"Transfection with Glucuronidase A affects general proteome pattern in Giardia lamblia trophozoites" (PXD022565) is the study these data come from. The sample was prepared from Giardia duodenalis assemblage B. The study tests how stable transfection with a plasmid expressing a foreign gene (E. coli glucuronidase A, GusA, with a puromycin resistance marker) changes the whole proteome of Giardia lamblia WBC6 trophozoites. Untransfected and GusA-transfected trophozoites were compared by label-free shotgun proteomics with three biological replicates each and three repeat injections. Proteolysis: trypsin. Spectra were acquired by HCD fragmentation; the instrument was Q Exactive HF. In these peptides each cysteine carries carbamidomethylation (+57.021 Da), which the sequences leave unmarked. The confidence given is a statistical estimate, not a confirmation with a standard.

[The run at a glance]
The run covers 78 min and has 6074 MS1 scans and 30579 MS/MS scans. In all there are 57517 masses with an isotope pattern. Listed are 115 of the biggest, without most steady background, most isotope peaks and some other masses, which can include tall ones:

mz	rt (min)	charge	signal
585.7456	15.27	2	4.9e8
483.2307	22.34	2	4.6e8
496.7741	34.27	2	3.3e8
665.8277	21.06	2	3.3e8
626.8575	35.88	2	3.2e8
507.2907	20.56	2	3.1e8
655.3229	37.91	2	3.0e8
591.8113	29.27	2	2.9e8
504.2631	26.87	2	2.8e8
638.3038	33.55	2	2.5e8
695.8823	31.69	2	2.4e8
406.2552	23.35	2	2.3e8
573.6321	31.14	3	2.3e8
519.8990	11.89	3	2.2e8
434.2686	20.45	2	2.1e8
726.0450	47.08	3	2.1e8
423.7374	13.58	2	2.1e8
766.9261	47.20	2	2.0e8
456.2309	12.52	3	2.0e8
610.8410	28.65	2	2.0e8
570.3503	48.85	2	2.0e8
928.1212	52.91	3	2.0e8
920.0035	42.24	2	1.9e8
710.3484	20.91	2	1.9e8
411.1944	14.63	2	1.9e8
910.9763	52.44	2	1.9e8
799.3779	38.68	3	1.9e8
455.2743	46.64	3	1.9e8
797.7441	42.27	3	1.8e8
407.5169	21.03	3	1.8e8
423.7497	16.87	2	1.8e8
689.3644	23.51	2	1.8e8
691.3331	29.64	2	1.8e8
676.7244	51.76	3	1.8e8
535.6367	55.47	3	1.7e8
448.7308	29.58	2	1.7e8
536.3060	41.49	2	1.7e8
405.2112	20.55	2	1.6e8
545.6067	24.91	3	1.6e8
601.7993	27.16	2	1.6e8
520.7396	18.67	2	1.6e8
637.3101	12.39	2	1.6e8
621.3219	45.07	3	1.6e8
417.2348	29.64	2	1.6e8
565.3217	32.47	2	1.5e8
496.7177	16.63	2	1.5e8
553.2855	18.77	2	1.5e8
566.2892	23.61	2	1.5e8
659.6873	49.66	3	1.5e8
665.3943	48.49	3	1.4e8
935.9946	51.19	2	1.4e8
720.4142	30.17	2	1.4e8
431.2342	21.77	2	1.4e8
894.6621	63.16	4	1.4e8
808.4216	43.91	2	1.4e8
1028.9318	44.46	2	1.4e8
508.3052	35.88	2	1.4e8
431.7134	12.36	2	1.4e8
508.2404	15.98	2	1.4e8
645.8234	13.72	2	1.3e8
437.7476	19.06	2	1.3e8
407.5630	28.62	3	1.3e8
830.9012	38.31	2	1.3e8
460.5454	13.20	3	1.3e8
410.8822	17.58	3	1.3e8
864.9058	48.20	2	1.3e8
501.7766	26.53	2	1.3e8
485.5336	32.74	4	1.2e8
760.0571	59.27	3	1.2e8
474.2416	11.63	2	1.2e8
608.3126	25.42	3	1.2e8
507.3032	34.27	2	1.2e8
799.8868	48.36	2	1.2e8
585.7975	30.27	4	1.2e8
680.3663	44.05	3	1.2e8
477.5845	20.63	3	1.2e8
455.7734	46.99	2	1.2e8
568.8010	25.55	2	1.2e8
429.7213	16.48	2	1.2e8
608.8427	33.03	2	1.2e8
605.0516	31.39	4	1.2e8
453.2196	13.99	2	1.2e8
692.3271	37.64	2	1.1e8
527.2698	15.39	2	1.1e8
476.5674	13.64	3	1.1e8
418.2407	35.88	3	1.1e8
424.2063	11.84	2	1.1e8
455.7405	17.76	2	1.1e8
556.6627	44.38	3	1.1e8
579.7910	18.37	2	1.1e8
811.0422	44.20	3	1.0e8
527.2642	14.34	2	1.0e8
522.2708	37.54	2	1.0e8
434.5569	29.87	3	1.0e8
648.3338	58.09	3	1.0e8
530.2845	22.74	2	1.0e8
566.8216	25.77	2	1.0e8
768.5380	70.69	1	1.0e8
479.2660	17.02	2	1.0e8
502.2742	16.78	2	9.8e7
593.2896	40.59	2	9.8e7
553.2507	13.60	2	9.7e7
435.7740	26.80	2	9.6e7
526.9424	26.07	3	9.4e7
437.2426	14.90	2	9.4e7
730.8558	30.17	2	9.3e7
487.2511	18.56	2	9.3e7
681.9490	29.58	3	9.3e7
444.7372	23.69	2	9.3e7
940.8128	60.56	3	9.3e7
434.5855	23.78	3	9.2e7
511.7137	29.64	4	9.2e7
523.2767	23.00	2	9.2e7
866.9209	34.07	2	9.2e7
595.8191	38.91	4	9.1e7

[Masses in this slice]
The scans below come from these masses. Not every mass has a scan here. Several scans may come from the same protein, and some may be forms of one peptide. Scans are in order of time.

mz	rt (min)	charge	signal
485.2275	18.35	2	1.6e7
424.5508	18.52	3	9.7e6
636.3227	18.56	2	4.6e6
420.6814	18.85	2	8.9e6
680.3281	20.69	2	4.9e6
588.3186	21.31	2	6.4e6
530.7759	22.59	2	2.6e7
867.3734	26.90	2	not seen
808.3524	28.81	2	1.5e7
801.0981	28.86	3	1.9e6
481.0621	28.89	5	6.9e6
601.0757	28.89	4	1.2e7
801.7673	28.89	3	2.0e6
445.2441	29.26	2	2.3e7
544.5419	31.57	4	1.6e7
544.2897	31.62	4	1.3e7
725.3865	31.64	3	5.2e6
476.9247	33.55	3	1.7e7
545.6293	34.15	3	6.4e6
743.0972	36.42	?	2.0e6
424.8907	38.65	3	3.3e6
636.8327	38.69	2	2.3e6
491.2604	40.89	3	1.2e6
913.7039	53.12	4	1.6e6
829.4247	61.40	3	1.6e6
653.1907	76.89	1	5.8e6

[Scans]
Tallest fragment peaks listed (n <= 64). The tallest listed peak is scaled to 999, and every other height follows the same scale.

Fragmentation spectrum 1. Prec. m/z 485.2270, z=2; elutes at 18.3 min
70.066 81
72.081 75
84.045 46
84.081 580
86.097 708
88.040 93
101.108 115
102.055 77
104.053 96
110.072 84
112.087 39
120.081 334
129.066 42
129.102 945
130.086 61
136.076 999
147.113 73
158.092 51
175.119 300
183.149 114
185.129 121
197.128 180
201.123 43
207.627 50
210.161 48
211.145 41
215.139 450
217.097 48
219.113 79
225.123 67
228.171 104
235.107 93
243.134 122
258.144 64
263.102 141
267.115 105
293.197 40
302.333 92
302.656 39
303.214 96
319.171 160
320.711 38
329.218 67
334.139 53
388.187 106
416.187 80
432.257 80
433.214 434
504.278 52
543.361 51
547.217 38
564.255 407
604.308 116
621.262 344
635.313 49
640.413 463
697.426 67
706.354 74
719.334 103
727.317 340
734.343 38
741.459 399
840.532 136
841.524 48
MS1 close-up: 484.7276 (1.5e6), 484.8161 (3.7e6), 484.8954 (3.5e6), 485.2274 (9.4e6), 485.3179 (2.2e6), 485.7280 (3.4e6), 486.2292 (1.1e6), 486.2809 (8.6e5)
Ions assigned: 175.119 -> y1, 319.171 -> y3, 433.214 -> y4, 564.255 -> y5, 727.317 -> y6, 243.134 -> b2, 158.092 -> y1-NH3, 416.187 -> y4-NH3, 225.123 -> b2-H2O, 388.187 -> b3-H2O, 102.055 -> a1, 215.139 -> a2, 84.045 -> imm E-H2O, 86.097 -> imm L/I, 104.053 -> imm M, 112.087 -> imm R-NH3, 136.076 -> imm Y
First choice: ELYMNGSR, secure
From: LSU ribosomal protein L24P/L26 (QR46_0972, A0A132NY48)

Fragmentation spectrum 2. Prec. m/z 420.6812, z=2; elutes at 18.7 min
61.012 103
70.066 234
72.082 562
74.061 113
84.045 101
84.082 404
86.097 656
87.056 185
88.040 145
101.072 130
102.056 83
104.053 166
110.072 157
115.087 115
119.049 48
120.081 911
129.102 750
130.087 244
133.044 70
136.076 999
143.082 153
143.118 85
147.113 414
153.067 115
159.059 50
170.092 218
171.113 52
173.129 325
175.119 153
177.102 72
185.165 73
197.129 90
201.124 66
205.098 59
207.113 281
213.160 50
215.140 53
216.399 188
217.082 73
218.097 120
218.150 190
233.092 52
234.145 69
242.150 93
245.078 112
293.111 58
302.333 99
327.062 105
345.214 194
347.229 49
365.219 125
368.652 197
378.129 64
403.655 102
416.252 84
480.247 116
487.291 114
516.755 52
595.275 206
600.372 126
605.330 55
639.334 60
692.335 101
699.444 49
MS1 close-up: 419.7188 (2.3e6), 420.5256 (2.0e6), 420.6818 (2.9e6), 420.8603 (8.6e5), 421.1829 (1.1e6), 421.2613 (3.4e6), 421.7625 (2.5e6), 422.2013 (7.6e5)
Ions assigned: 147.113 -> y1, 218.150 -> y2, 365.219 -> y3, 480.247 -> y4, 595.275 -> y5, 129.102 -> y1-H2O, 130.087 -> y1-NH3, 201.124 -> y2-NH3, 87.056 -> a1, 218.097 -> a2, 378.129 -> int. DDF, 84.082 -> imm K-NH3, 88.040 -> imm D, 104.053 -> imm M, 120.081 -> imm F
First choice: NMDDFAK, secure
From: Translation initiation inhibitor (QR46_3477, A0A132NR49)
Likely co-fragmented peptide: AAVLAAPTK/2 at m/z 421.26, with 143.082 -> b2, 242.150 -> b3, 345.214 -> y3, 416.252 -> y4, 487.291 -> y5, 600.372 -> y6, 699.444 -> y7

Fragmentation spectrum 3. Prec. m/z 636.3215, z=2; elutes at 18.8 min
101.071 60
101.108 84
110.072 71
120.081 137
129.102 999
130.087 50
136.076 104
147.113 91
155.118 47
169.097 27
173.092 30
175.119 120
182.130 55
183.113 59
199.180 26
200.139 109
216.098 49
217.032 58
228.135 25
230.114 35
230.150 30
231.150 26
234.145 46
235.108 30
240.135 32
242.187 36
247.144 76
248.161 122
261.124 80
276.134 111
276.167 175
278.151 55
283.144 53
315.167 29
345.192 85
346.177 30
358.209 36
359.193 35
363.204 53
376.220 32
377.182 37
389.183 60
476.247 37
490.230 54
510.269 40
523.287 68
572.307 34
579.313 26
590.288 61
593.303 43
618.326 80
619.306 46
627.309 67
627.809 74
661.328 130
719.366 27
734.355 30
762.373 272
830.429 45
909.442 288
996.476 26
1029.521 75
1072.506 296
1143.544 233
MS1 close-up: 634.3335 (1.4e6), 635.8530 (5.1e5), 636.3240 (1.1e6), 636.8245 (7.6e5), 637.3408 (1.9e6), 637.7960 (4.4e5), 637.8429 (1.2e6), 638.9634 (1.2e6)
Ions assigned: 175.119 -> y1, 276.167 -> y2, 476.247 -> y4, 590.288 -> y5, 661.328 -> y6, 762.373 -> y7, 909.442 -> y8, 1072.506 -> y9, 1143.544 -> y10, 200.139 -> b2, 363.204 -> b3, 510.269 -> b4, 996.476 -> b9, 182.130 -> b2-H2O, 183.113 -> b2-NH3, 345.192 -> b3-H2O, 346.177 -> b3-NH3, 593.303 -> b5-H2O, 490.230 -> b9-NH3++, 101.108 -> a1, 627.809 -> prec-NH3++, 173.092 -> int. TA, 235.108 -> int. AY, 120.081 -> imm F, 136.076 -> imm Y
First choice: KAYFTANAETR, secure
From: LSU ribosomal protein L24P/L26 (QR46_0972, A0A132NY48)

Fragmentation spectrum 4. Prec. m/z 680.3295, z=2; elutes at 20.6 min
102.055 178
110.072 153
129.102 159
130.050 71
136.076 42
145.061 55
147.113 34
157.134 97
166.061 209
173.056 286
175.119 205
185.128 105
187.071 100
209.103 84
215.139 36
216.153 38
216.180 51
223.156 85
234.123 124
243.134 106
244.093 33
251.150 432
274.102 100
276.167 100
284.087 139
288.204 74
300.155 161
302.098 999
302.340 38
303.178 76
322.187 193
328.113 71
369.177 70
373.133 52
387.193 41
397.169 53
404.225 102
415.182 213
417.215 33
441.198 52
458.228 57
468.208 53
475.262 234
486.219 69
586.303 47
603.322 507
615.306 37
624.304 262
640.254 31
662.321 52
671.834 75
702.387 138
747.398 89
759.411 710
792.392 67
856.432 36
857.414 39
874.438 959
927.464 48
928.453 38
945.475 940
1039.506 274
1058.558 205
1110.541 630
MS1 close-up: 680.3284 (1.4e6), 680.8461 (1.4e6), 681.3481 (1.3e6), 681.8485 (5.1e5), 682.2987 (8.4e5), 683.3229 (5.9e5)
Ions assigned: 175.119 -> y1, 276.167 -> y2, 404.225 -> y3, 475.262 -> y4, 603.322 -> y5, 702.387 -> y6, 759.411 -> y7, 874.438 -> y8, 945.475 -> y9, 1058.558 -> y10, 173.056 -> b2, 302.098 -> b3, 415.182 -> b4, 486.219 -> b5, 856.432 -> y8-H2O, 857.414 -> y8-NH3, 927.464 -> y9-H2O, 928.453 -> y9-NH3, 284.087 -> b3-H2O, 397.169 -> b4-H2O, 468.208 -> b5-H2O, 640.254 -> b7-H2O, 145.061 -> a2, 274.102 -> a3, 458.228 -> a5, 157.134 -> int. LA-CO, 185.128 -> int. LA, 187.071 -> int. GE, 215.139 -> int. EL-CO, 243.134 -> int. EL, 244.093 -> int. ADG, 300.155 -> int. GEL, 102.055 -> imm E
First choice: DGELADGVQAQTR, secure
From: Translation initiation inhibitor (QR46_3477, A0A132NR49)
Likely co-fragmented peptide: IHAYETTIEQR/2 at m/z 680.85, with 251.150 -> b2, 303.178 -> y2, 322.187 -> b3, 747.398 -> y6, 1039.506 -> y8, 1110.541 -> y9

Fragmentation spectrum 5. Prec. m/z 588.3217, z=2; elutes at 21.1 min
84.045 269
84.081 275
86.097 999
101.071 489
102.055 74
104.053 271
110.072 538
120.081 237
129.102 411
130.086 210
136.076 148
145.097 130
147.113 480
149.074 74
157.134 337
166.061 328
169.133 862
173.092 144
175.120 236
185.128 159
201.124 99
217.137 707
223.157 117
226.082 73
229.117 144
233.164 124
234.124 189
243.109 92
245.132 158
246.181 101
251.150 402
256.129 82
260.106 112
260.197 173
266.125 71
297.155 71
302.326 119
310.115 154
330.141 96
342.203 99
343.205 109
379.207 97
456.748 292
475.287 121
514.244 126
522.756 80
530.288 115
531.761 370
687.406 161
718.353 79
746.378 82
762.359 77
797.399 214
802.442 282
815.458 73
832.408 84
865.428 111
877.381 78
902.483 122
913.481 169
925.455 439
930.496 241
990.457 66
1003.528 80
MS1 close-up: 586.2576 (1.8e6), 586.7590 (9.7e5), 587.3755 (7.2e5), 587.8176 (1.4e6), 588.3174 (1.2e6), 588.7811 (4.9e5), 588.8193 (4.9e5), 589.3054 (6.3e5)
Ions assigned: 147.113 -> y1, 260.197 -> y2, 687.406 -> y6, 815.458 -> y7, 902.483 -> y8, 1003.528 -> y9, 173.092 -> b2, 129.102 -> y1-H2O, 130.086 -> y1-NH3, 256.129 -> b3-H2O, 145.097 -> a2, 84.045 -> imm E-H2O, 84.081 -> imm K-NH3, 86.097 -> imm L/I, 101.071 -> imm Q, 102.055 -> imm E
First choice: ATTSQANEILK, probable or LMQNVNSQIK selected as M+1, outside chance
More than one peptide fits the precursor and some of the fragments.
From: Chromosome segregation protein SMC/ coiled-coil protein (QR46_0053, A0A132P0S5)

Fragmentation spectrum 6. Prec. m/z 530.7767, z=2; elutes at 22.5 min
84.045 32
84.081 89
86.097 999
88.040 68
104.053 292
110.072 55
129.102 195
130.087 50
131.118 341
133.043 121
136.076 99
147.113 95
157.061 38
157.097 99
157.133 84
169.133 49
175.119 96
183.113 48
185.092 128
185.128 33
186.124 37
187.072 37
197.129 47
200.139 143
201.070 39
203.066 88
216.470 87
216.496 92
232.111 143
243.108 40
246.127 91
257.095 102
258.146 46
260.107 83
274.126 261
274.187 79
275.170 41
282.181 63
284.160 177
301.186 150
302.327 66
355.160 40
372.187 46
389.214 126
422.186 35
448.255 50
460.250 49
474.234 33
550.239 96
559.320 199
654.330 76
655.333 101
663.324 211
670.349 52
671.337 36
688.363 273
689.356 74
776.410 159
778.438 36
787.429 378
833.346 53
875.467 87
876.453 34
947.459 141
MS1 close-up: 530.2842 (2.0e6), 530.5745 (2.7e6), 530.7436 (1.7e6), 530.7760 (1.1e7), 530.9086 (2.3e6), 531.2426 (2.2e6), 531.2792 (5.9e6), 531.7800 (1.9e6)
Ions assigned: 147.113 -> y1, 275.170 -> y2, 389.214 -> y3, 559.320 -> y5, 688.363 -> y6, 787.429 -> y7, 947.459 -> y8, 474.234 -> y8++, 129.102 -> y1-H2O, 130.087 -> y1-NH3, 258.146 -> y2-NH3, 372.187 -> y3-NH3, 670.349 -> y6-H2O, 671.337 -> y6-NH3, 654.330 -> b6-H2O, 246.127 -> a2, 187.072 -> int. EG, 232.111 -> int. CV-CO, 243.108 -> int. NQ, 260.107 -> int. CV, 84.045 -> imm E-H2O, 84.081 -> imm K-NH3, 86.097 -> imm L/I, 133.043 -> imm C(cam)
First choice: ICVEGINQK, secure
From: LSU ribosomal protein L24P/L26 (QR46_0972, A0A132NY48)
Likely co-fragmented peptide: SPVILQCSR/2 at m/z 530.28, with 175.119 -> y1, 185.092 -> b2, 284.160 -> b3, 550.239 -> y4, 663.324 -> y5, 776.410 -> y6

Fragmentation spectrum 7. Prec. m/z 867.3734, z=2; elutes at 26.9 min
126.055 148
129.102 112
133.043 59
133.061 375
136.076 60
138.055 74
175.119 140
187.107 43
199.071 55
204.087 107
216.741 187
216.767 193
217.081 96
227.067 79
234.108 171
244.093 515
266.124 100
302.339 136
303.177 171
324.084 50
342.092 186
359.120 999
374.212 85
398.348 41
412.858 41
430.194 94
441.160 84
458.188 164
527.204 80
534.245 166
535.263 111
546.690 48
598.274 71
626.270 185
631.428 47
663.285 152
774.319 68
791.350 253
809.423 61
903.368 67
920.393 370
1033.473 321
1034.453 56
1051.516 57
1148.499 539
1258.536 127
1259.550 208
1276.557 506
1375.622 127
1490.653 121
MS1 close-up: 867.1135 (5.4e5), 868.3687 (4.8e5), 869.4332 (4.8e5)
Ions assigned: 175.119 -> y1, 303.177 -> y3, 374.212 -> y4, 534.245 -> y5, 663.285 -> y6, 791.350 -> y7, 920.393 -> y8, 1033.473 -> y9, 1148.499 -> y10, 1276.557 -> y11, 1375.622 -> y12, 1490.653 -> y13, 244.093 -> b2, 359.120 -> b3, 458.188 -> b4, 774.319 -> y7-NH3, 903.368 -> y8-NH3, 227.067 -> b2-NH3, 342.092 -> b3-NH3, 441.160 -> b4-NH3, 430.194 -> a4, 133.043 -> imm C(cam)
First choice: DQDVQDLEQECAGAR, secure

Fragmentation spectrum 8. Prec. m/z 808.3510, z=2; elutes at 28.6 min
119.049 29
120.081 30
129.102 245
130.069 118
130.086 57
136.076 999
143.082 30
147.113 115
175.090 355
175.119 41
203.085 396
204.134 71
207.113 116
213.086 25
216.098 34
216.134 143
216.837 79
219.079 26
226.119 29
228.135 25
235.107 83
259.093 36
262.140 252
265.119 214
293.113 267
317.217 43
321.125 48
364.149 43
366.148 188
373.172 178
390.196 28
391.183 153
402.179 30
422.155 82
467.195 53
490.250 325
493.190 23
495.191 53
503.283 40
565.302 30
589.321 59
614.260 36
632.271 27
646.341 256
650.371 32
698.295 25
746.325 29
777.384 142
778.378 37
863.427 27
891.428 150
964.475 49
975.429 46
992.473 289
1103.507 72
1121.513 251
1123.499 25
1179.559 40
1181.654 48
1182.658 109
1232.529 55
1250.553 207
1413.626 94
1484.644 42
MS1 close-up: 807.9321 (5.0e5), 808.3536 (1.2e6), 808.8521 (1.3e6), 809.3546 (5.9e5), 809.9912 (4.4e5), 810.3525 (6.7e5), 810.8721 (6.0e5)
Ions assigned: 147.113 -> y1, 262.140 -> y2, 391.183 -> y3, 490.250 -> y4, 589.321 -> y5, 646.341 -> y6, 777.384 -> y7, 891.428 -> y8, 992.473 -> y9, 1121.513 -> y10, 1250.553 -> y11, 1413.626 -> y12, 203.085 -> b2, 366.148 -> b3, 495.191 -> b4, 129.102 -> y1-H2O, 130.086 -> y1-NH3, 373.172 -> y3-H2O, 1103.507 -> y10-H2O, 175.090 -> a2, 467.195 -> a4, 207.113 -> int. AY-CO, 216.098 -> int. TN, 235.107 -> int. AY, 259.093 -> int. EE, 265.119 -> int. YE-CO, 293.113 -> int. YE, 364.149 -> int. AYE, 402.179 -> int. NMGV, 422.155 -> int. YEE, 493.190 -> int. AYEE, 136.076 -> imm Y
First choice: MAYEETNMGVVEDK, secure

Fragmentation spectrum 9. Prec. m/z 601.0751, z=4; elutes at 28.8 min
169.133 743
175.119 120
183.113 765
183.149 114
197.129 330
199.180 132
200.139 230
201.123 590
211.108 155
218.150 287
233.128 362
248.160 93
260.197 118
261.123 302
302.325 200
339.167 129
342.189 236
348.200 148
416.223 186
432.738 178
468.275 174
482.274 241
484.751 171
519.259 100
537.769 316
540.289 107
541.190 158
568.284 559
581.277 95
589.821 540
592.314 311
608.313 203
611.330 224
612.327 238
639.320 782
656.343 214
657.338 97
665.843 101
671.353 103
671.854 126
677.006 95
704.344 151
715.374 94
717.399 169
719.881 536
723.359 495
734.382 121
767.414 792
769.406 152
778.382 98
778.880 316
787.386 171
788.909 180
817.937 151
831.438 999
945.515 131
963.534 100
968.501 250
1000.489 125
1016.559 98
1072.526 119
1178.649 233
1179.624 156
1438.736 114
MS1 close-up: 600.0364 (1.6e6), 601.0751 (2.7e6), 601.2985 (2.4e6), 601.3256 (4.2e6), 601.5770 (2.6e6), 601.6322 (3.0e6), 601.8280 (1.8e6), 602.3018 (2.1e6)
Ions assigned: 260.197 -> y2, 734.382 -> y6, 831.438 -> y7, 416.223 -> y7++, 968.501 -> y8, 484.751 -> y8++, 1178.649 -> y10, 589.821 -> y10++, 671.353 -> y11++, 1438.736 -> y12, 719.881 -> y12++, 769.406 -> y13++, 817.937 -> y14++, 342.189 -> b3, 568.284 -> b5, 639.320 -> b6, 767.414 -> b7, 432.738 -> b8++, 963.534 -> b9, 482.274 -> b9++, 612.327 -> b11++, 717.399 -> b13++, 677.006 -> b18+++, 945.515 -> b9-H2O, 540.289 -> a5, 611.330 -> a6, 169.133 -> int. PV-CO, 197.129 -> int. PV, 200.139 -> int. AK, 233.128 -> int. PY-CO, 261.123 -> int. PY, 348.200 -> int. PIH, 671.854 -> y11++ M+1
First choice: ARNPEAKPVPYPIHPSNCIIK, secure
From: LSU ribosomal protein L24P/L26 (QR46_0972, A0A132NY48)

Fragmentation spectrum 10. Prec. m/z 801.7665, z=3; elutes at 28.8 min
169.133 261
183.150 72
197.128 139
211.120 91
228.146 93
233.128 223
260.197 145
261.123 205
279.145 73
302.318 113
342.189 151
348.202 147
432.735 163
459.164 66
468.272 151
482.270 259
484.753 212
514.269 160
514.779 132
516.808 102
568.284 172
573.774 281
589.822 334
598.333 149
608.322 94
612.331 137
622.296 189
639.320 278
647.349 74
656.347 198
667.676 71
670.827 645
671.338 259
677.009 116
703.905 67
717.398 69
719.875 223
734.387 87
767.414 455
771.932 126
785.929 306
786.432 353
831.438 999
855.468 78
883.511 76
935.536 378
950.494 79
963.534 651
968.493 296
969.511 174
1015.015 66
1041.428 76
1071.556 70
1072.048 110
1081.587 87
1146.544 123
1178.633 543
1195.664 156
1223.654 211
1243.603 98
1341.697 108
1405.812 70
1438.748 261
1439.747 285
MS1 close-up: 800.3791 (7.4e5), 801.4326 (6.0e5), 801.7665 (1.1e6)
Ions assigned: 260.197 -> y2, 647.349 -> y5, 734.387 -> y6, 831.438 -> y7, 968.493 -> y8, 484.753 -> y8++, 1081.587 -> y9, 1178.633 -> y10, 589.822 -> y10++, 1341.697 -> y11, 1438.748 -> y12, 719.875 -> y12++, 228.146 -> b2, 342.189 -> b3, 568.284 -> b5, 639.320 -> b6, 767.414 -> b7, 432.735 -> b8++, 963.534 -> b9, 482.270 -> b9++, 1223.654 -> b11, 612.331 -> b11++, 717.398 -> b13++, 785.929 -> b14++, 1015.015 -> b18++, 1071.556 -> b19++, 950.494 -> y8-H2O, 211.120 -> b2-NH3, 622.296 -> b6-NH3, 935.536 -> a9, 1195.664 -> a11, 169.133 -> int. PV-CO, 197.128 -> int. PV, 233.128 -> int. PY-CO, 261.123 -> int. PY, 348.202 -> int. PIH, 459.164 -> int. PSNC, 608.322 -> int. PYPIH, 786.432 -> b14++ M+1, 1439.747 -> y12 M+1
First choice: ARNPEAKPVPYPIHPSNCIIK selected as M+2, secure
From: LSU ribosomal protein L24P/L26 (QR46_0972, A0A132NY48)

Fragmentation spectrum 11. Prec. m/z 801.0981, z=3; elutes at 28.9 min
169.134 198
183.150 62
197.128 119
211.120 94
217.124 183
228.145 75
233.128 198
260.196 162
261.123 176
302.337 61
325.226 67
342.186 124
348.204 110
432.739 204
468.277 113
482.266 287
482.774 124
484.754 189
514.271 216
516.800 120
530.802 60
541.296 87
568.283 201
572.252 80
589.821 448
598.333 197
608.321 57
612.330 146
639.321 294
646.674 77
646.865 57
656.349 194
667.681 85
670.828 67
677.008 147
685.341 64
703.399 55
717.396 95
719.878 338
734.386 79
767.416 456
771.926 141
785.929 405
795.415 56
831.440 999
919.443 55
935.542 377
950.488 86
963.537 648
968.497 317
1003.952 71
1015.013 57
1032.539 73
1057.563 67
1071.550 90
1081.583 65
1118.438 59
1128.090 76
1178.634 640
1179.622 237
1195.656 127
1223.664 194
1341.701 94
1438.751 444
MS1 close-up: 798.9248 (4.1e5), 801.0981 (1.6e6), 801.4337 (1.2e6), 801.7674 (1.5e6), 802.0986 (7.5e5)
The same neutral mass as scan 9, at another charge and at about the same time. The peaks in common include that scan's y6, y7, y8, y8++, y10, y10++, y12 and y12++.
Ions assigned: 260.196 -> y2, 734.386 -> y6, 831.440 -> y7, 968.497 -> y8, 484.754 -> y8++, 1081.583 -> y9, 541.296 -> y9++, 1178.634 -> y10, 589.821 -> y10++, 1341.701 -> y11, 1438.751 -> y12, 719.878 -> y12++, 228.145 -> b2, 342.186 -> b3, 568.283 -> b5, 639.321 -> b6, 767.416 -> b7, 432.739 -> b8++, 963.537 -> b9, 530.802 -> b10++, 1223.664 -> b11, 612.330 -> b11++, 717.396 -> b13++, 785.929 -> b14++, 1015.013 -> b18++, 1071.550 -> b19++, 1128.090 -> b20++, 950.488 -> y8-H2O, 211.120 -> b2-NH3, 935.542 -> a9, 1195.656 -> a11, 169.134 -> int. PV-CO, 197.128 -> int. PV, 233.128 -> int. PY-CO, 261.123 -> int. PY, 325.226 -> int. KPV, 348.204 -> int. PIH, 572.252 -> int. PSNCI, 608.321 -> int. PYPIH
First choice: ARNPEAKPVPYPIHPSNCIIK, secure
From: LSU ribosomal protein L24P/L26 (QR46_0972, A0A132NY48)

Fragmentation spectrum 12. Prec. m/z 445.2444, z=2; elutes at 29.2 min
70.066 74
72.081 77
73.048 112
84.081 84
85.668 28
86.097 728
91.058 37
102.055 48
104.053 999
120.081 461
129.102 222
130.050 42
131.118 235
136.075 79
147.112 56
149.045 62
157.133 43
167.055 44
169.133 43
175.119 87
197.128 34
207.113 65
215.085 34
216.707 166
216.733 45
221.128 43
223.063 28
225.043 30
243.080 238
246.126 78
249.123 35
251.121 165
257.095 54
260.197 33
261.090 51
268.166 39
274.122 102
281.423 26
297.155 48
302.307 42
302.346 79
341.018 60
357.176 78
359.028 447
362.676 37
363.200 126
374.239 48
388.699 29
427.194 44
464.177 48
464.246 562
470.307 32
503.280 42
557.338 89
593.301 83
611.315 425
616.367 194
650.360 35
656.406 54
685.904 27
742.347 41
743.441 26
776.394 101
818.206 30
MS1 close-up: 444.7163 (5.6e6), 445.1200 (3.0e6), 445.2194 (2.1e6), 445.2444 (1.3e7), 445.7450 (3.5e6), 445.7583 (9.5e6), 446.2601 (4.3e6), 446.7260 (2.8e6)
Ions assigned: 147.112 -> y1, 260.197 -> y2, 374.239 -> y3, 503.280 -> y4, 616.367 -> y5, 776.394 -> y6, 388.699 -> y6++, 274.122 -> b2, 129.102 -> y1-H2O, 246.126 -> a2, 84.081 -> imm K-NH3, 86.097 -> imm L/I, 102.055 -> imm E
First choice: LCLENLK, secure
From: Translation initiation inhibitor (QR46_3477, A0A132NR49)
Likely co-fragmented peptide: FSVSPVVR/2 at m/z 445.76, with 175.119 -> y1, 470.307 -> y4, 557.338 -> y5, 656.406 -> y6, 743.441 -> y7

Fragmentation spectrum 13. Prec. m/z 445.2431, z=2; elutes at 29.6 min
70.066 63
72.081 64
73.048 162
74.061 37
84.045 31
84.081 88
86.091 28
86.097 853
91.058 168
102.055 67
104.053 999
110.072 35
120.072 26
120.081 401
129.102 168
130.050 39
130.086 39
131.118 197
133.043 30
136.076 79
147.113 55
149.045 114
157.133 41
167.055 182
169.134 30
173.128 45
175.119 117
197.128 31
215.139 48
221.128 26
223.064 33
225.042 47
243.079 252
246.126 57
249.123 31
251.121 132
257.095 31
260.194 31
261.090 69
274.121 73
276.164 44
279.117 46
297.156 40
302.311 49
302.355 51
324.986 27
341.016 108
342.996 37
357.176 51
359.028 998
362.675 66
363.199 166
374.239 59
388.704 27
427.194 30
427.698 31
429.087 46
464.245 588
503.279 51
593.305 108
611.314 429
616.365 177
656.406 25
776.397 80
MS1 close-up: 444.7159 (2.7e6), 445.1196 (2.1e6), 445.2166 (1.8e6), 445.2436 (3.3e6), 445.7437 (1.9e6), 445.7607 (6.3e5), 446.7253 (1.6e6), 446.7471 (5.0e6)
Same precursor as scan 12 and at about the same time. Shared peaks include scan 12's b2, y1, y2, y3, y4, y5, y6 and y6++.
Ions assigned: 147.113 -> y1, 260.194 -> y2, 374.239 -> y3, 503.279 -> y4, 616.365 -> y5, 776.397 -> y6, 388.704 -> y6++, 274.121 -> b2, 129.102 -> y1-H2O, 130.086 -> y1-NH3, 246.126 -> a2, 84.045 -> imm E-H2O, 84.081 -> imm K-NH3, 86.097 -> imm L/I, 102.055 -> imm E, 133.043 -> imm C(cam)
First choice: LCLENLK, secure
From: Translation initiation inhibitor (QR46_3477, A0A132NR49)

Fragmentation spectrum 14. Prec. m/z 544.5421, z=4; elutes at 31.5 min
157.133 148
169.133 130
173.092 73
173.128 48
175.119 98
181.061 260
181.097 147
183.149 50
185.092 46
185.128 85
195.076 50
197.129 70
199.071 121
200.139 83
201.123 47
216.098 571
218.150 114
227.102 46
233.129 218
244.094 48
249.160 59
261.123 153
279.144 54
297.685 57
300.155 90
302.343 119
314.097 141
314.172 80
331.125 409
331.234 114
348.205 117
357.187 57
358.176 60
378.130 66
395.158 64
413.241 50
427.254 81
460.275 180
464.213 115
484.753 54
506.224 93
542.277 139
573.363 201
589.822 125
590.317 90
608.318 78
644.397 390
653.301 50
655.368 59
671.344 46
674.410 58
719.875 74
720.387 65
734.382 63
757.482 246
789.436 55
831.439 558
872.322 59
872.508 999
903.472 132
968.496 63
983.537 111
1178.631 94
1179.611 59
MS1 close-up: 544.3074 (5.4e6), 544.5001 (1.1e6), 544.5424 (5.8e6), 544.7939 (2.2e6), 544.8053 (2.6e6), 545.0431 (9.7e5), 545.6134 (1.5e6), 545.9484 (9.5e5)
Ions assigned: 734.382 -> y6, 831.439 -> y7, 968.496 -> y8, 484.753 -> y8++, 1178.631 -> y10, 589.822 -> y10++, 671.344 -> y11++, 719.875 -> y12++, 195.076 -> b2-NH3, 395.158 -> b4-NH3
First choice: NPEAKPVPYPIHPSNCIIK selected as M+1, probable
From: LSU ribosomal protein L24P/L26 (QR46_0972, A0A132NY48)

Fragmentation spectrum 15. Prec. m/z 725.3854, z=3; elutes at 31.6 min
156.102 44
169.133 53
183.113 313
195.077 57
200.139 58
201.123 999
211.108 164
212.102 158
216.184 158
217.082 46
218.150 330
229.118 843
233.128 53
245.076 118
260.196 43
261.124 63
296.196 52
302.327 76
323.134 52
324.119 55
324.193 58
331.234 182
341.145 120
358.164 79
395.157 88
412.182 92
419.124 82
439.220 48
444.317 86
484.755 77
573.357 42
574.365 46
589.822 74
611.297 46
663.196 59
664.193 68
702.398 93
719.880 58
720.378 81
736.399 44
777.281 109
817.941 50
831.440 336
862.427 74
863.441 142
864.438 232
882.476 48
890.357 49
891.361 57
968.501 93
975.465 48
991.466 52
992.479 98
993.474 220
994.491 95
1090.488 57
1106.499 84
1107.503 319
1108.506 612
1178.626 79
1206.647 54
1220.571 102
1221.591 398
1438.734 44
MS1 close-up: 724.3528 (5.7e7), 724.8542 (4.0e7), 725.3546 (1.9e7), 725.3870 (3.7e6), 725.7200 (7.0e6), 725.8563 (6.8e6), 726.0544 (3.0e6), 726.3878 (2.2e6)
Against scan 9, this peptide measures about 227.14 Da lighter. The peaks in common include scan 9's y7, y8, y8++, y10, y10++, y12, y12++ and y14++. Shifted by that mass: scan 9's b5 to 341.145 (b3 here), b6 to 412.182 (b4 here), b9 to 736.399 (b7 here).
Ions assigned: 260.196 -> y2, 831.440 -> y7, 968.501 -> y8, 484.755 -> y8++, 1178.626 -> y10, 589.822 -> y10++, 1438.734 -> y12, 719.880 -> y12++, 817.941 -> y14++, 212.102 -> b2, 341.145 -> b3, 412.182 -> b4, 736.399 -> b7, 1206.647 -> b11, 195.077 -> b2-NH3, 323.134 -> b3-H2O, 324.119 -> b3-NH3, 395.157 -> b4-NH3, 720.378 -> y12++ M+1
First choice: NPEAKPVPYPIHPSNCIIK, secure
From: LSU ribosomal protein L24P/L26 (QR46_0972, A0A132NY48)
Likely co-fragmented peptide: EVIDECEEIIAK/2 at m/z 724.35, with 218.150 -> y2, 229.118 -> b2, 331.234 -> y3, 444.317 -> y4, 573.357 -> y5, 702.398 -> y6, 1106.499 -> y9

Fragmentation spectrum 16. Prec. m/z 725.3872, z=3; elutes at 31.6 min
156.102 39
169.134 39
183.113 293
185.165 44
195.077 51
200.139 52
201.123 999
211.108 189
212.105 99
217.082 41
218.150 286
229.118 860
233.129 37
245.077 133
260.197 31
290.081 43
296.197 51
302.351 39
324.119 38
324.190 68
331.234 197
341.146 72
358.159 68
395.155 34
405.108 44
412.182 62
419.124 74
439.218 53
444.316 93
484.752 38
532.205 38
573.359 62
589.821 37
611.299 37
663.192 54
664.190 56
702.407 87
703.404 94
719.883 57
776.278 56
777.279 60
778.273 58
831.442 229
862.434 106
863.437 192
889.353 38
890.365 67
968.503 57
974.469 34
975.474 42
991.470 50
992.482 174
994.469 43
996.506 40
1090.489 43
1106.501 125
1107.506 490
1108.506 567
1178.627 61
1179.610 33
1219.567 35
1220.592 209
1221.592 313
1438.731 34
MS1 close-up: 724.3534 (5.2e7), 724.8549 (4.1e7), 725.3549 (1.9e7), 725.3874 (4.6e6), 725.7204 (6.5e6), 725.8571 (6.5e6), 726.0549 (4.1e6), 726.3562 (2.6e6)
The same precursor as scan 15 and at about the same time. Recurring here: that scan's y2, y7, y8, y8++, y10, y10++, y12 and y12++.
Ions assigned: 260.197 -> y2, 831.442 -> y7, 968.503 -> y8, 484.752 -> y8++, 1178.627 -> y10, 589.821 -> y10++, 1438.731 -> y12, 719.883 -> y12++, 212.105 -> b2, 341.146 -> b3, 412.182 -> b4, 996.506 -> b9, 195.077 -> b2-NH3, 324.119 -> b3-NH3, 395.155 -> b4-NH3
First choice: NPEAKPVPYPIHPSNCIIK, probable
From: LSU ribosomal protein L24P/L26 (QR46_0972, A0A132NY48)
Likely co-fragmented peptide: EVIDECEEIIAK/2 at m/z 724.35, with 218.150 -> y2, 229.118 -> b2, 331.234 -> y3, 444.316 -> y4, 573.359 -> y5, 702.407 -> y6, 862.434 -> y7, 991.470 -> y8, 1106.501 -> y9

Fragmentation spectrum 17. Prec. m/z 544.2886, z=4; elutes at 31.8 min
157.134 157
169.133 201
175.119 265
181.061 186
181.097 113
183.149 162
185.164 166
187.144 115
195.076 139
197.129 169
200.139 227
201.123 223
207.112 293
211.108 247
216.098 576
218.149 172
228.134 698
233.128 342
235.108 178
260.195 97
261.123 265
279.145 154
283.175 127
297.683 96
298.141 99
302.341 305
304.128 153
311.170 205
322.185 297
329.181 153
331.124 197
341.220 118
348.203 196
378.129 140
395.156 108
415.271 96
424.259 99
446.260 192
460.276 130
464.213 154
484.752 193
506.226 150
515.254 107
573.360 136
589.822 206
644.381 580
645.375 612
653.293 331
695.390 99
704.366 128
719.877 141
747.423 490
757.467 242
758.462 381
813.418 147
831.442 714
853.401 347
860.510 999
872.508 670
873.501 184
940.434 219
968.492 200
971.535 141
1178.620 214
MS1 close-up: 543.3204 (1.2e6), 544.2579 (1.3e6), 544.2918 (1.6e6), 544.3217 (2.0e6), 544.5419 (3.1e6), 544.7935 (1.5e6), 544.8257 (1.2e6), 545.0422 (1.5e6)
Same neutral mass as scan 15, in a different charge state and at about the same time. Recurring here: scan 15's y2, y7, y8, y8++, y10, y10++ and y12++.
Ions assigned: 260.195 -> y2, 187.144 -> y3++, 831.442 -> y7, 968.492 -> y8, 484.752 -> y8++, 1178.620 -> y10, 589.822 -> y10++, 719.877 -> y12++, 813.418 -> y7-H2O, 195.076 -> b2-NH3, 395.156 -> b4-NH3
First choice: NPEAKPVPYPIHPSNCIIK, probable
From: LSU ribosomal protein L24P/L26 (QR46_0972, A0A132NY48)
Likely co-fragmented peptide: SQDLAIEIAK/2 at m/z 544.30, with 216.098 -> b2, 218.149 -> y2, 331.124 -> b3, 460.276 -> y4, 573.360 -> y5, 872.508 -> y8

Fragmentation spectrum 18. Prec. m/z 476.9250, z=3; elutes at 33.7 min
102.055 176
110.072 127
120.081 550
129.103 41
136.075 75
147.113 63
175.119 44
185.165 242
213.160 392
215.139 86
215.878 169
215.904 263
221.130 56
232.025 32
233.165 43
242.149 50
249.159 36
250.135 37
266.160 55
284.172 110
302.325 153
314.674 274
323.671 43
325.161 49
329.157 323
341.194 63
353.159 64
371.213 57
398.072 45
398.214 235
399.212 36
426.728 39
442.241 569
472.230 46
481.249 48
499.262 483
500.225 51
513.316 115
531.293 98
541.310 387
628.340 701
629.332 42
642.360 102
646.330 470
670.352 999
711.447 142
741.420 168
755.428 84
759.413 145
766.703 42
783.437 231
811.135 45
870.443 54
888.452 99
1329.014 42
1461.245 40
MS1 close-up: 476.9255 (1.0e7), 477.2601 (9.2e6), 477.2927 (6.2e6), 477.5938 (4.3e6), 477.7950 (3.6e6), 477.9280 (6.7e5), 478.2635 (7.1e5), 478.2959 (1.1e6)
Ions assigned: 147.113 -> y1, 284.172 -> y2, 341.194 -> y3, 398.214 -> y4, 499.262 -> y5, 250.135 -> y5++, 646.330 -> y6, 323.671 -> y6++, 759.413 -> y7, 888.452 -> y8, 329.157 -> b3, 442.241 -> b4, 541.310 -> b5, 670.352 -> b6, 783.437 -> b7, 129.103 -> y1-H2O, 266.160 -> y2-H2O, 481.249 -> y5-H2O, 870.443 -> y8-H2O, 513.316 -> a5, 642.360 -> a6, 185.165 -> int. IV-CO, 213.160 -> int. IV, 353.159 -> int. TGGH, 102.055 -> imm E, 110.072 -> imm H, 120.081 -> imm F
First choice: RGDIVEIFTGGHK, secure
From: LSU ribosomal protein L24P/L26 (QR46_0972, A0A132NY48)

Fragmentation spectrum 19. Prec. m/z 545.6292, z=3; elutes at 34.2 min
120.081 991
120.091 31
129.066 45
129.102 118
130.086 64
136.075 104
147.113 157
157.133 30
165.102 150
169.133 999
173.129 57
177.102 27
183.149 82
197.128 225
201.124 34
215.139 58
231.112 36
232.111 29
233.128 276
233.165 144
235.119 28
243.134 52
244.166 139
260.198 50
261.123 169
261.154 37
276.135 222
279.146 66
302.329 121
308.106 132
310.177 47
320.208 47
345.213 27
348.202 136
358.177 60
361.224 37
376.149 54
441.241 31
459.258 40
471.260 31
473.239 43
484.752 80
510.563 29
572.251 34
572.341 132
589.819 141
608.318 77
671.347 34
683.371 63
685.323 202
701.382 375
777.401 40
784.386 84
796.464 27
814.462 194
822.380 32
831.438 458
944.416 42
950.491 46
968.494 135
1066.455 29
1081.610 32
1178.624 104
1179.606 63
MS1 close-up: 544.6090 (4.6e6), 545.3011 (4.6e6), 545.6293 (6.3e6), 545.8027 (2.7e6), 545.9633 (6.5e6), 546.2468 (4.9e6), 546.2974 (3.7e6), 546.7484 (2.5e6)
Compared with scan 17, the neutral mass is about 539.26 Da lighter. Recurring here: that scan's y2, y7, y8, y8++, y10 and y10++.
Ions assigned: 147.113 -> y1, 260.198 -> y2, 831.438 -> y7, 968.494 -> y8, 484.752 -> y8++, 1178.624 -> y10, 589.819 -> y10++, 671.347 -> y11++, 197.128 -> b2, 129.102 -> y1-H2O, 130.086 -> y1-NH3, 950.491 -> y8-H2O, 169.133 -> a2, 348.202 -> int. PIH, 358.177 -> int. PYP, 471.260 -> int. PYPI, 572.251 -> int. PSNCI, 608.318 -> int. PYPIH, 136.075 -> imm Y
First choice: PVPYPIHPSNCIIK, secure
From: LSU ribosomal protein L24P/L26 (QR46_0972, A0A132NY48)

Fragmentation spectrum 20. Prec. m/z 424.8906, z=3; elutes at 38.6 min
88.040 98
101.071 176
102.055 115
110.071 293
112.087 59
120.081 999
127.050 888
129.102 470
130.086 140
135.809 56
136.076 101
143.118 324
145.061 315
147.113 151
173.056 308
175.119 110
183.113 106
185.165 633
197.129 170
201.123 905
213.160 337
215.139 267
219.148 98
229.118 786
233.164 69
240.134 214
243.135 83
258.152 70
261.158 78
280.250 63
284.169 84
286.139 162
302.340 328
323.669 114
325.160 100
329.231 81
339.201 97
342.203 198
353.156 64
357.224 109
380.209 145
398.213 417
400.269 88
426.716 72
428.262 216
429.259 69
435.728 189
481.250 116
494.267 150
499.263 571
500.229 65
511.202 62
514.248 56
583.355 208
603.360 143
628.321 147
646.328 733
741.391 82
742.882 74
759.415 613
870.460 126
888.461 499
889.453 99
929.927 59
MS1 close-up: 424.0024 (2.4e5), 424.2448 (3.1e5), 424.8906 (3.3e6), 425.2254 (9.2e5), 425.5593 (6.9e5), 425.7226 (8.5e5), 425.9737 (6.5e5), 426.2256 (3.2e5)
Against scan 18, this peptide measures about 156.10 Da lighter. The peaks in common include scan 18's y1, y2, y4, y5, y6, y6++, y7 and y8. Shifted by that mass: that scan's b3 to 173.056 (b2 here), b4 to 286.139 (b3 here), b6 to 514.248 (b5 here).
Ions assigned: 147.113 -> y1, 284.169 -> y2, 398.213 -> y4, 499.263 -> y5, 646.328 -> y6, 323.669 -> y6++, 759.415 -> y7, 380.209 -> y7++, 888.461 -> y8, 494.267 -> y9++, 173.056 -> b2, 286.139 -> b3, 514.248 -> b5, 129.102 -> y1-H2O, 130.086 -> y1-NH3, 481.250 -> y5-H2O, 628.321 -> y6-H2O, 435.728 -> y8-H2O++, 145.061 -> a2, 185.165 -> int. IV-CO, 201.123 -> int. DI-CO, 213.160 -> int. IV, 215.139 -> int. EI-CO, 229.118 -> int. DI, 233.164 -> int. IF-CO, 243.135 -> int. EI, 261.158 -> int. IF, 342.203 -> int. IVE, 353.156 -> int. TGGH, 88.040 -> imm D, 102.055 -> imm E, 110.071 -> imm H, 120.081 -> imm F
First choice: GDIVEIFTGGHK, secure
From: LSU ribosomal protein L24P/L26 (QR46_0972, A0A132NY48)

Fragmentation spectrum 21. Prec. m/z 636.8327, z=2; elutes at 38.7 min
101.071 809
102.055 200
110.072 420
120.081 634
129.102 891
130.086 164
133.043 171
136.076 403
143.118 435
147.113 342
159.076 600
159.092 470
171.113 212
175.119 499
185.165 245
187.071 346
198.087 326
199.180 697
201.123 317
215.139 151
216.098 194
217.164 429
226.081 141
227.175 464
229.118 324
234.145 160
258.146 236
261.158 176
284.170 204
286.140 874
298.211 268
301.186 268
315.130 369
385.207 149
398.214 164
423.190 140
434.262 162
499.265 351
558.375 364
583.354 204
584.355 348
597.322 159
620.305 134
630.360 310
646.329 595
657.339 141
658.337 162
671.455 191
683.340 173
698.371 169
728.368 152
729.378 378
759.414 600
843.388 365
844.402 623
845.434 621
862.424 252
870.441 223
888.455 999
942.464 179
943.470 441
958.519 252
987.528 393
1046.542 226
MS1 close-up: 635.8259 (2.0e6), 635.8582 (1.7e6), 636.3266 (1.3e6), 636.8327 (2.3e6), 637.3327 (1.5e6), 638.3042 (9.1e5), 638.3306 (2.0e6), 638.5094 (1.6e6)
The same neutral mass as scan 20, in a different charge state and at about the same time. Shared peaks include scan 20's b3, y1, y2, y4, y5, y6, y7 and y8.
Ions assigned: 147.113 -> y1, 284.170 -> y2, 398.214 -> y4, 499.265 -> y5, 646.329 -> y6, 759.414 -> y7, 888.455 -> y8, 987.528 -> y9, 286.140 -> b3, 385.207 -> b4, 129.102 -> y1-H2O, 130.086 -> y1-NH3, 870.441 -> y8-H2O, 258.146 -> a3, 102.055 -> imm E, 110.072 -> imm H, 120.081 -> imm F
First choice: GDIVEIFTGGHK, secure
From: LSU ribosomal protein L24P/L26 (QR46_0972, A0A132NY48)
Likely co-fragmented peptide: GTGLVDAFYTAR/2 at m/z 635.82, with 159.076 -> b2, 175.119 -> y1, 216.098 -> b3, 657.339 -> y5, 728.368 -> y6, 942.464 -> y8

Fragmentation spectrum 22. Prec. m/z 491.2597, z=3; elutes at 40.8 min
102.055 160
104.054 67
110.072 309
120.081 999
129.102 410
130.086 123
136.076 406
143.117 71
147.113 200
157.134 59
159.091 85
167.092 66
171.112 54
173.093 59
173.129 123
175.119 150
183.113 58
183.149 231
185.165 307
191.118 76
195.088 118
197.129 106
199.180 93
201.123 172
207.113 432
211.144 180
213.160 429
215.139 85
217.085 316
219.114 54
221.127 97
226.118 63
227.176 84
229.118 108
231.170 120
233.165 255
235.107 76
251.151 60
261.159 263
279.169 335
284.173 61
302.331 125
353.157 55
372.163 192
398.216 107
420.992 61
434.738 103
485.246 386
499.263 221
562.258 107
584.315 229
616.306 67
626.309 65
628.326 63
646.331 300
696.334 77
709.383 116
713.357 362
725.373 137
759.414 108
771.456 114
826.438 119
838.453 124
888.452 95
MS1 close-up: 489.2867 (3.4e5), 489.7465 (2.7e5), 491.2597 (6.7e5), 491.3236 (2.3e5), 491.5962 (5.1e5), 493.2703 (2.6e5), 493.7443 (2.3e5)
Against scan 18, this peptide measures about 43.00 Da heavier. The peaks in common include scan 18's y1, y2, y4, y5, y6, y7 and y8. Moved by the same mass: scan 18's b3 to 372.163, b4 to 485.246, b5 to 584.315, b6 to 713.357, b7 to 826.438.
Ions assigned: 147.113 -> y1, 284.173 -> y2, 398.216 -> y4, 499.263 -> y5, 646.331 -> y6, 759.414 -> y7, 888.452 -> y8, 372.163 -> b3, 485.246 -> b4, 584.315 -> b5, 713.357 -> b6, 826.438 -> b7, 129.102 -> y1-H2O, 130.086 -> y1-NH3, 628.326 -> y6-H2O, 696.334 -> b6-NH3, 353.157 -> int. TGGH, 102.055 -> imm E, 110.072 -> imm H, 120.081 -> imm F
First choice: (carb)-RGDIVEIFTGGHK, favoured
From: LSU ribosomal protein L24P/L26 (QR46_0972, A0A132NY48), if the peptide is right

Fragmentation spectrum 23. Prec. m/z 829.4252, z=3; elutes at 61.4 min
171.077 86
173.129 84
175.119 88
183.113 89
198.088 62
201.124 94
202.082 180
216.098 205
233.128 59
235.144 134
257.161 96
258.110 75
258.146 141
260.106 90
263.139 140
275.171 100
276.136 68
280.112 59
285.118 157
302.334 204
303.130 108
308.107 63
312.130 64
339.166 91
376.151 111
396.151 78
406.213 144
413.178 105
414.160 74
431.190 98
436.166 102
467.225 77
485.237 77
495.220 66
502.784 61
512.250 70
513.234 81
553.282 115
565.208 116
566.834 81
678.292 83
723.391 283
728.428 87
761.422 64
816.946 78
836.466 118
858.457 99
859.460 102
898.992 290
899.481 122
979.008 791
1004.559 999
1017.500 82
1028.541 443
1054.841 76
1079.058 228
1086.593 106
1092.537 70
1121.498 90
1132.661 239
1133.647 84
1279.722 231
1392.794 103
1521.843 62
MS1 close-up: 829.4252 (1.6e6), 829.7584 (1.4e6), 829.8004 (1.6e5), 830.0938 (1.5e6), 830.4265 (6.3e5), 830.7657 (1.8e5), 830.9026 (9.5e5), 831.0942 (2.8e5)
Ions assigned: 275.171 -> y2, 406.213 -> y3, 553.282 -> y4, 723.391 -> y6, 836.466 -> y7, 1004.559 -> y9, 502.784 -> y9++, 1132.661 -> y10, 566.834 -> y10++, 1279.722 -> y11, 1392.794 -> y12, 1521.843 -> y13, 761.422 -> y13++, 898.992 -> y15++, 979.008 -> y16++, 1028.541 -> y17++, 1079.058 -> y18++, 216.098 -> b3, 431.190 -> b5, 257.161 -> y2-H2O, 258.146 -> y2-NH3, 816.946 -> y14-NH3++, 198.088 -> b3-H2O, 312.130 -> b4-H2O, 413.178 -> b5-H2O, 414.160 -> b5-NH3, 512.250 -> b6-H2O, 513.234 -> b6-NH3, 173.129 -> int. TV-CO, 183.113 -> int. TV-H2O, 201.124 -> int. TV, 202.082 -> int. SN, 258.110 -> int. QE, 260.106 -> int. VC, 276.136 -> int. FQ, 280.112 -> int. CF-CO, 285.118 -> int. SNT-H2O, 303.130 -> int. SNT, 308.107 -> int. CF, 436.166 -> int. CFQ, 565.208 -> int. CFQE
First choice: GASNTVCFQELFKPAIGLFMQK, secure

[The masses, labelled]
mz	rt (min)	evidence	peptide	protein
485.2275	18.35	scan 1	ELYMNGSR	LSU ribosomal protein L24P/L26 (A0A132NY48)
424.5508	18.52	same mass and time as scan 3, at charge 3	KAYFTANAETR	LSU ribosomal protein L24P/L26 (A0A132NY48)
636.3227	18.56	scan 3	KAYFTANAETR	LSU ribosomal protein L24P/L26 (A0A132NY48)
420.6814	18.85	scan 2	NMDDFAK	Translation initiation inhibitor (A0A132NR49)
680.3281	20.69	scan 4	DGELADGVQAQTR	Translation initiation inhibitor (A0A132NR49)
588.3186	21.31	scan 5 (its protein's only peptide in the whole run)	ATTSQANEILK	Chromosome segregation protein SMC/ coiled-coil protein (A0A132P0S5) (rests on one peptide)
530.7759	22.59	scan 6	ICVEGINQK	LSU ribosomal protein L24P/L26 (A0A132NY48)
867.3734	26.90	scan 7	DQDVQDLEQECAGAR	-
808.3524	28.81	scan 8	MAYEETNMGVVEDK	-
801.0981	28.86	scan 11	ARNPEAKPVPYPIHPSNCIIK	LSU ribosomal protein L24P/L26 (A0A132NY48)
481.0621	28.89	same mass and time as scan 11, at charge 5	ARNPEAKPVPYPIHPSNCIIK	LSU ribosomal protein L24P/L26 (A0A132NY48)
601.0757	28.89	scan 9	ARNPEAKPVPYPIHPSNCIIK	LSU ribosomal protein L24P/L26 (A0A132NY48)
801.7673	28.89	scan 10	ARNPEAKPVPYPIHPSNCIIK selected as M+2	LSU ribosomal protein L24P/L26 (A0A132NY48)
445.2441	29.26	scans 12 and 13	LCLENLK	Translation initiation inhibitor (A0A132NR49)
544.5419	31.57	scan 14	NPEAKPVPYPIHPSNCIIK selected as M+1	LSU ribosomal protein L24P/L26 (A0A132NY48)
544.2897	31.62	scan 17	NPEAKPVPYPIHPSNCIIK	LSU ribosomal protein L24P/L26 (A0A132NY48)
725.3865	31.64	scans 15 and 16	NPEAKPVPYPIHPSNCIIK	LSU ribosomal protein L24P/L26 (A0A132NY48)
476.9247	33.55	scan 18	RGDIVEIFTGGHK	LSU ribosomal protein L24P/L26 (A0A132NY48)
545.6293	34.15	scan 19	PVPYPIHPSNCIIK	LSU ribosomal protein L24P/L26 (A0A132NY48)
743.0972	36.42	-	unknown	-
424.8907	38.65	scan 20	GDIVEIFTGGHK	LSU ribosomal protein L24P/L26 (A0A132NY48)
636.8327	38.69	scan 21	GDIVEIFTGGHK	LSU ribosomal protein L24P/L26 (A0A132NY48)
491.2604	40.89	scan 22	(carb)-RGDIVEIFTGGHK (uncertain)	LSU ribosomal protein L24P/L26 (A0A132NY48), if the peptide is right
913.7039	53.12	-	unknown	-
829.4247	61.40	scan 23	GASNTVCFQELFKPAIGLFMQK	-
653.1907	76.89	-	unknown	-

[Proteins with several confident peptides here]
- Scans 1, 3, 6, 9, 10, 11, 14, 15, 16, 17, 18, 19, 20 and 21: 8 peptides of LSU ribosomal protein L24P/L26 (QR46_0972, A0A132NY48). These scans cover residues 95-105, 130-142 and 157-194 of its 214 residues. Scan 22 may belong here too.
- Scans 2, 4, 12 and 13: 3 peptides of Translation initiation inhibitor (QR46_3477, A0A132NR49). These scans cover residues 35-54 and 76-82 of its 120 residues.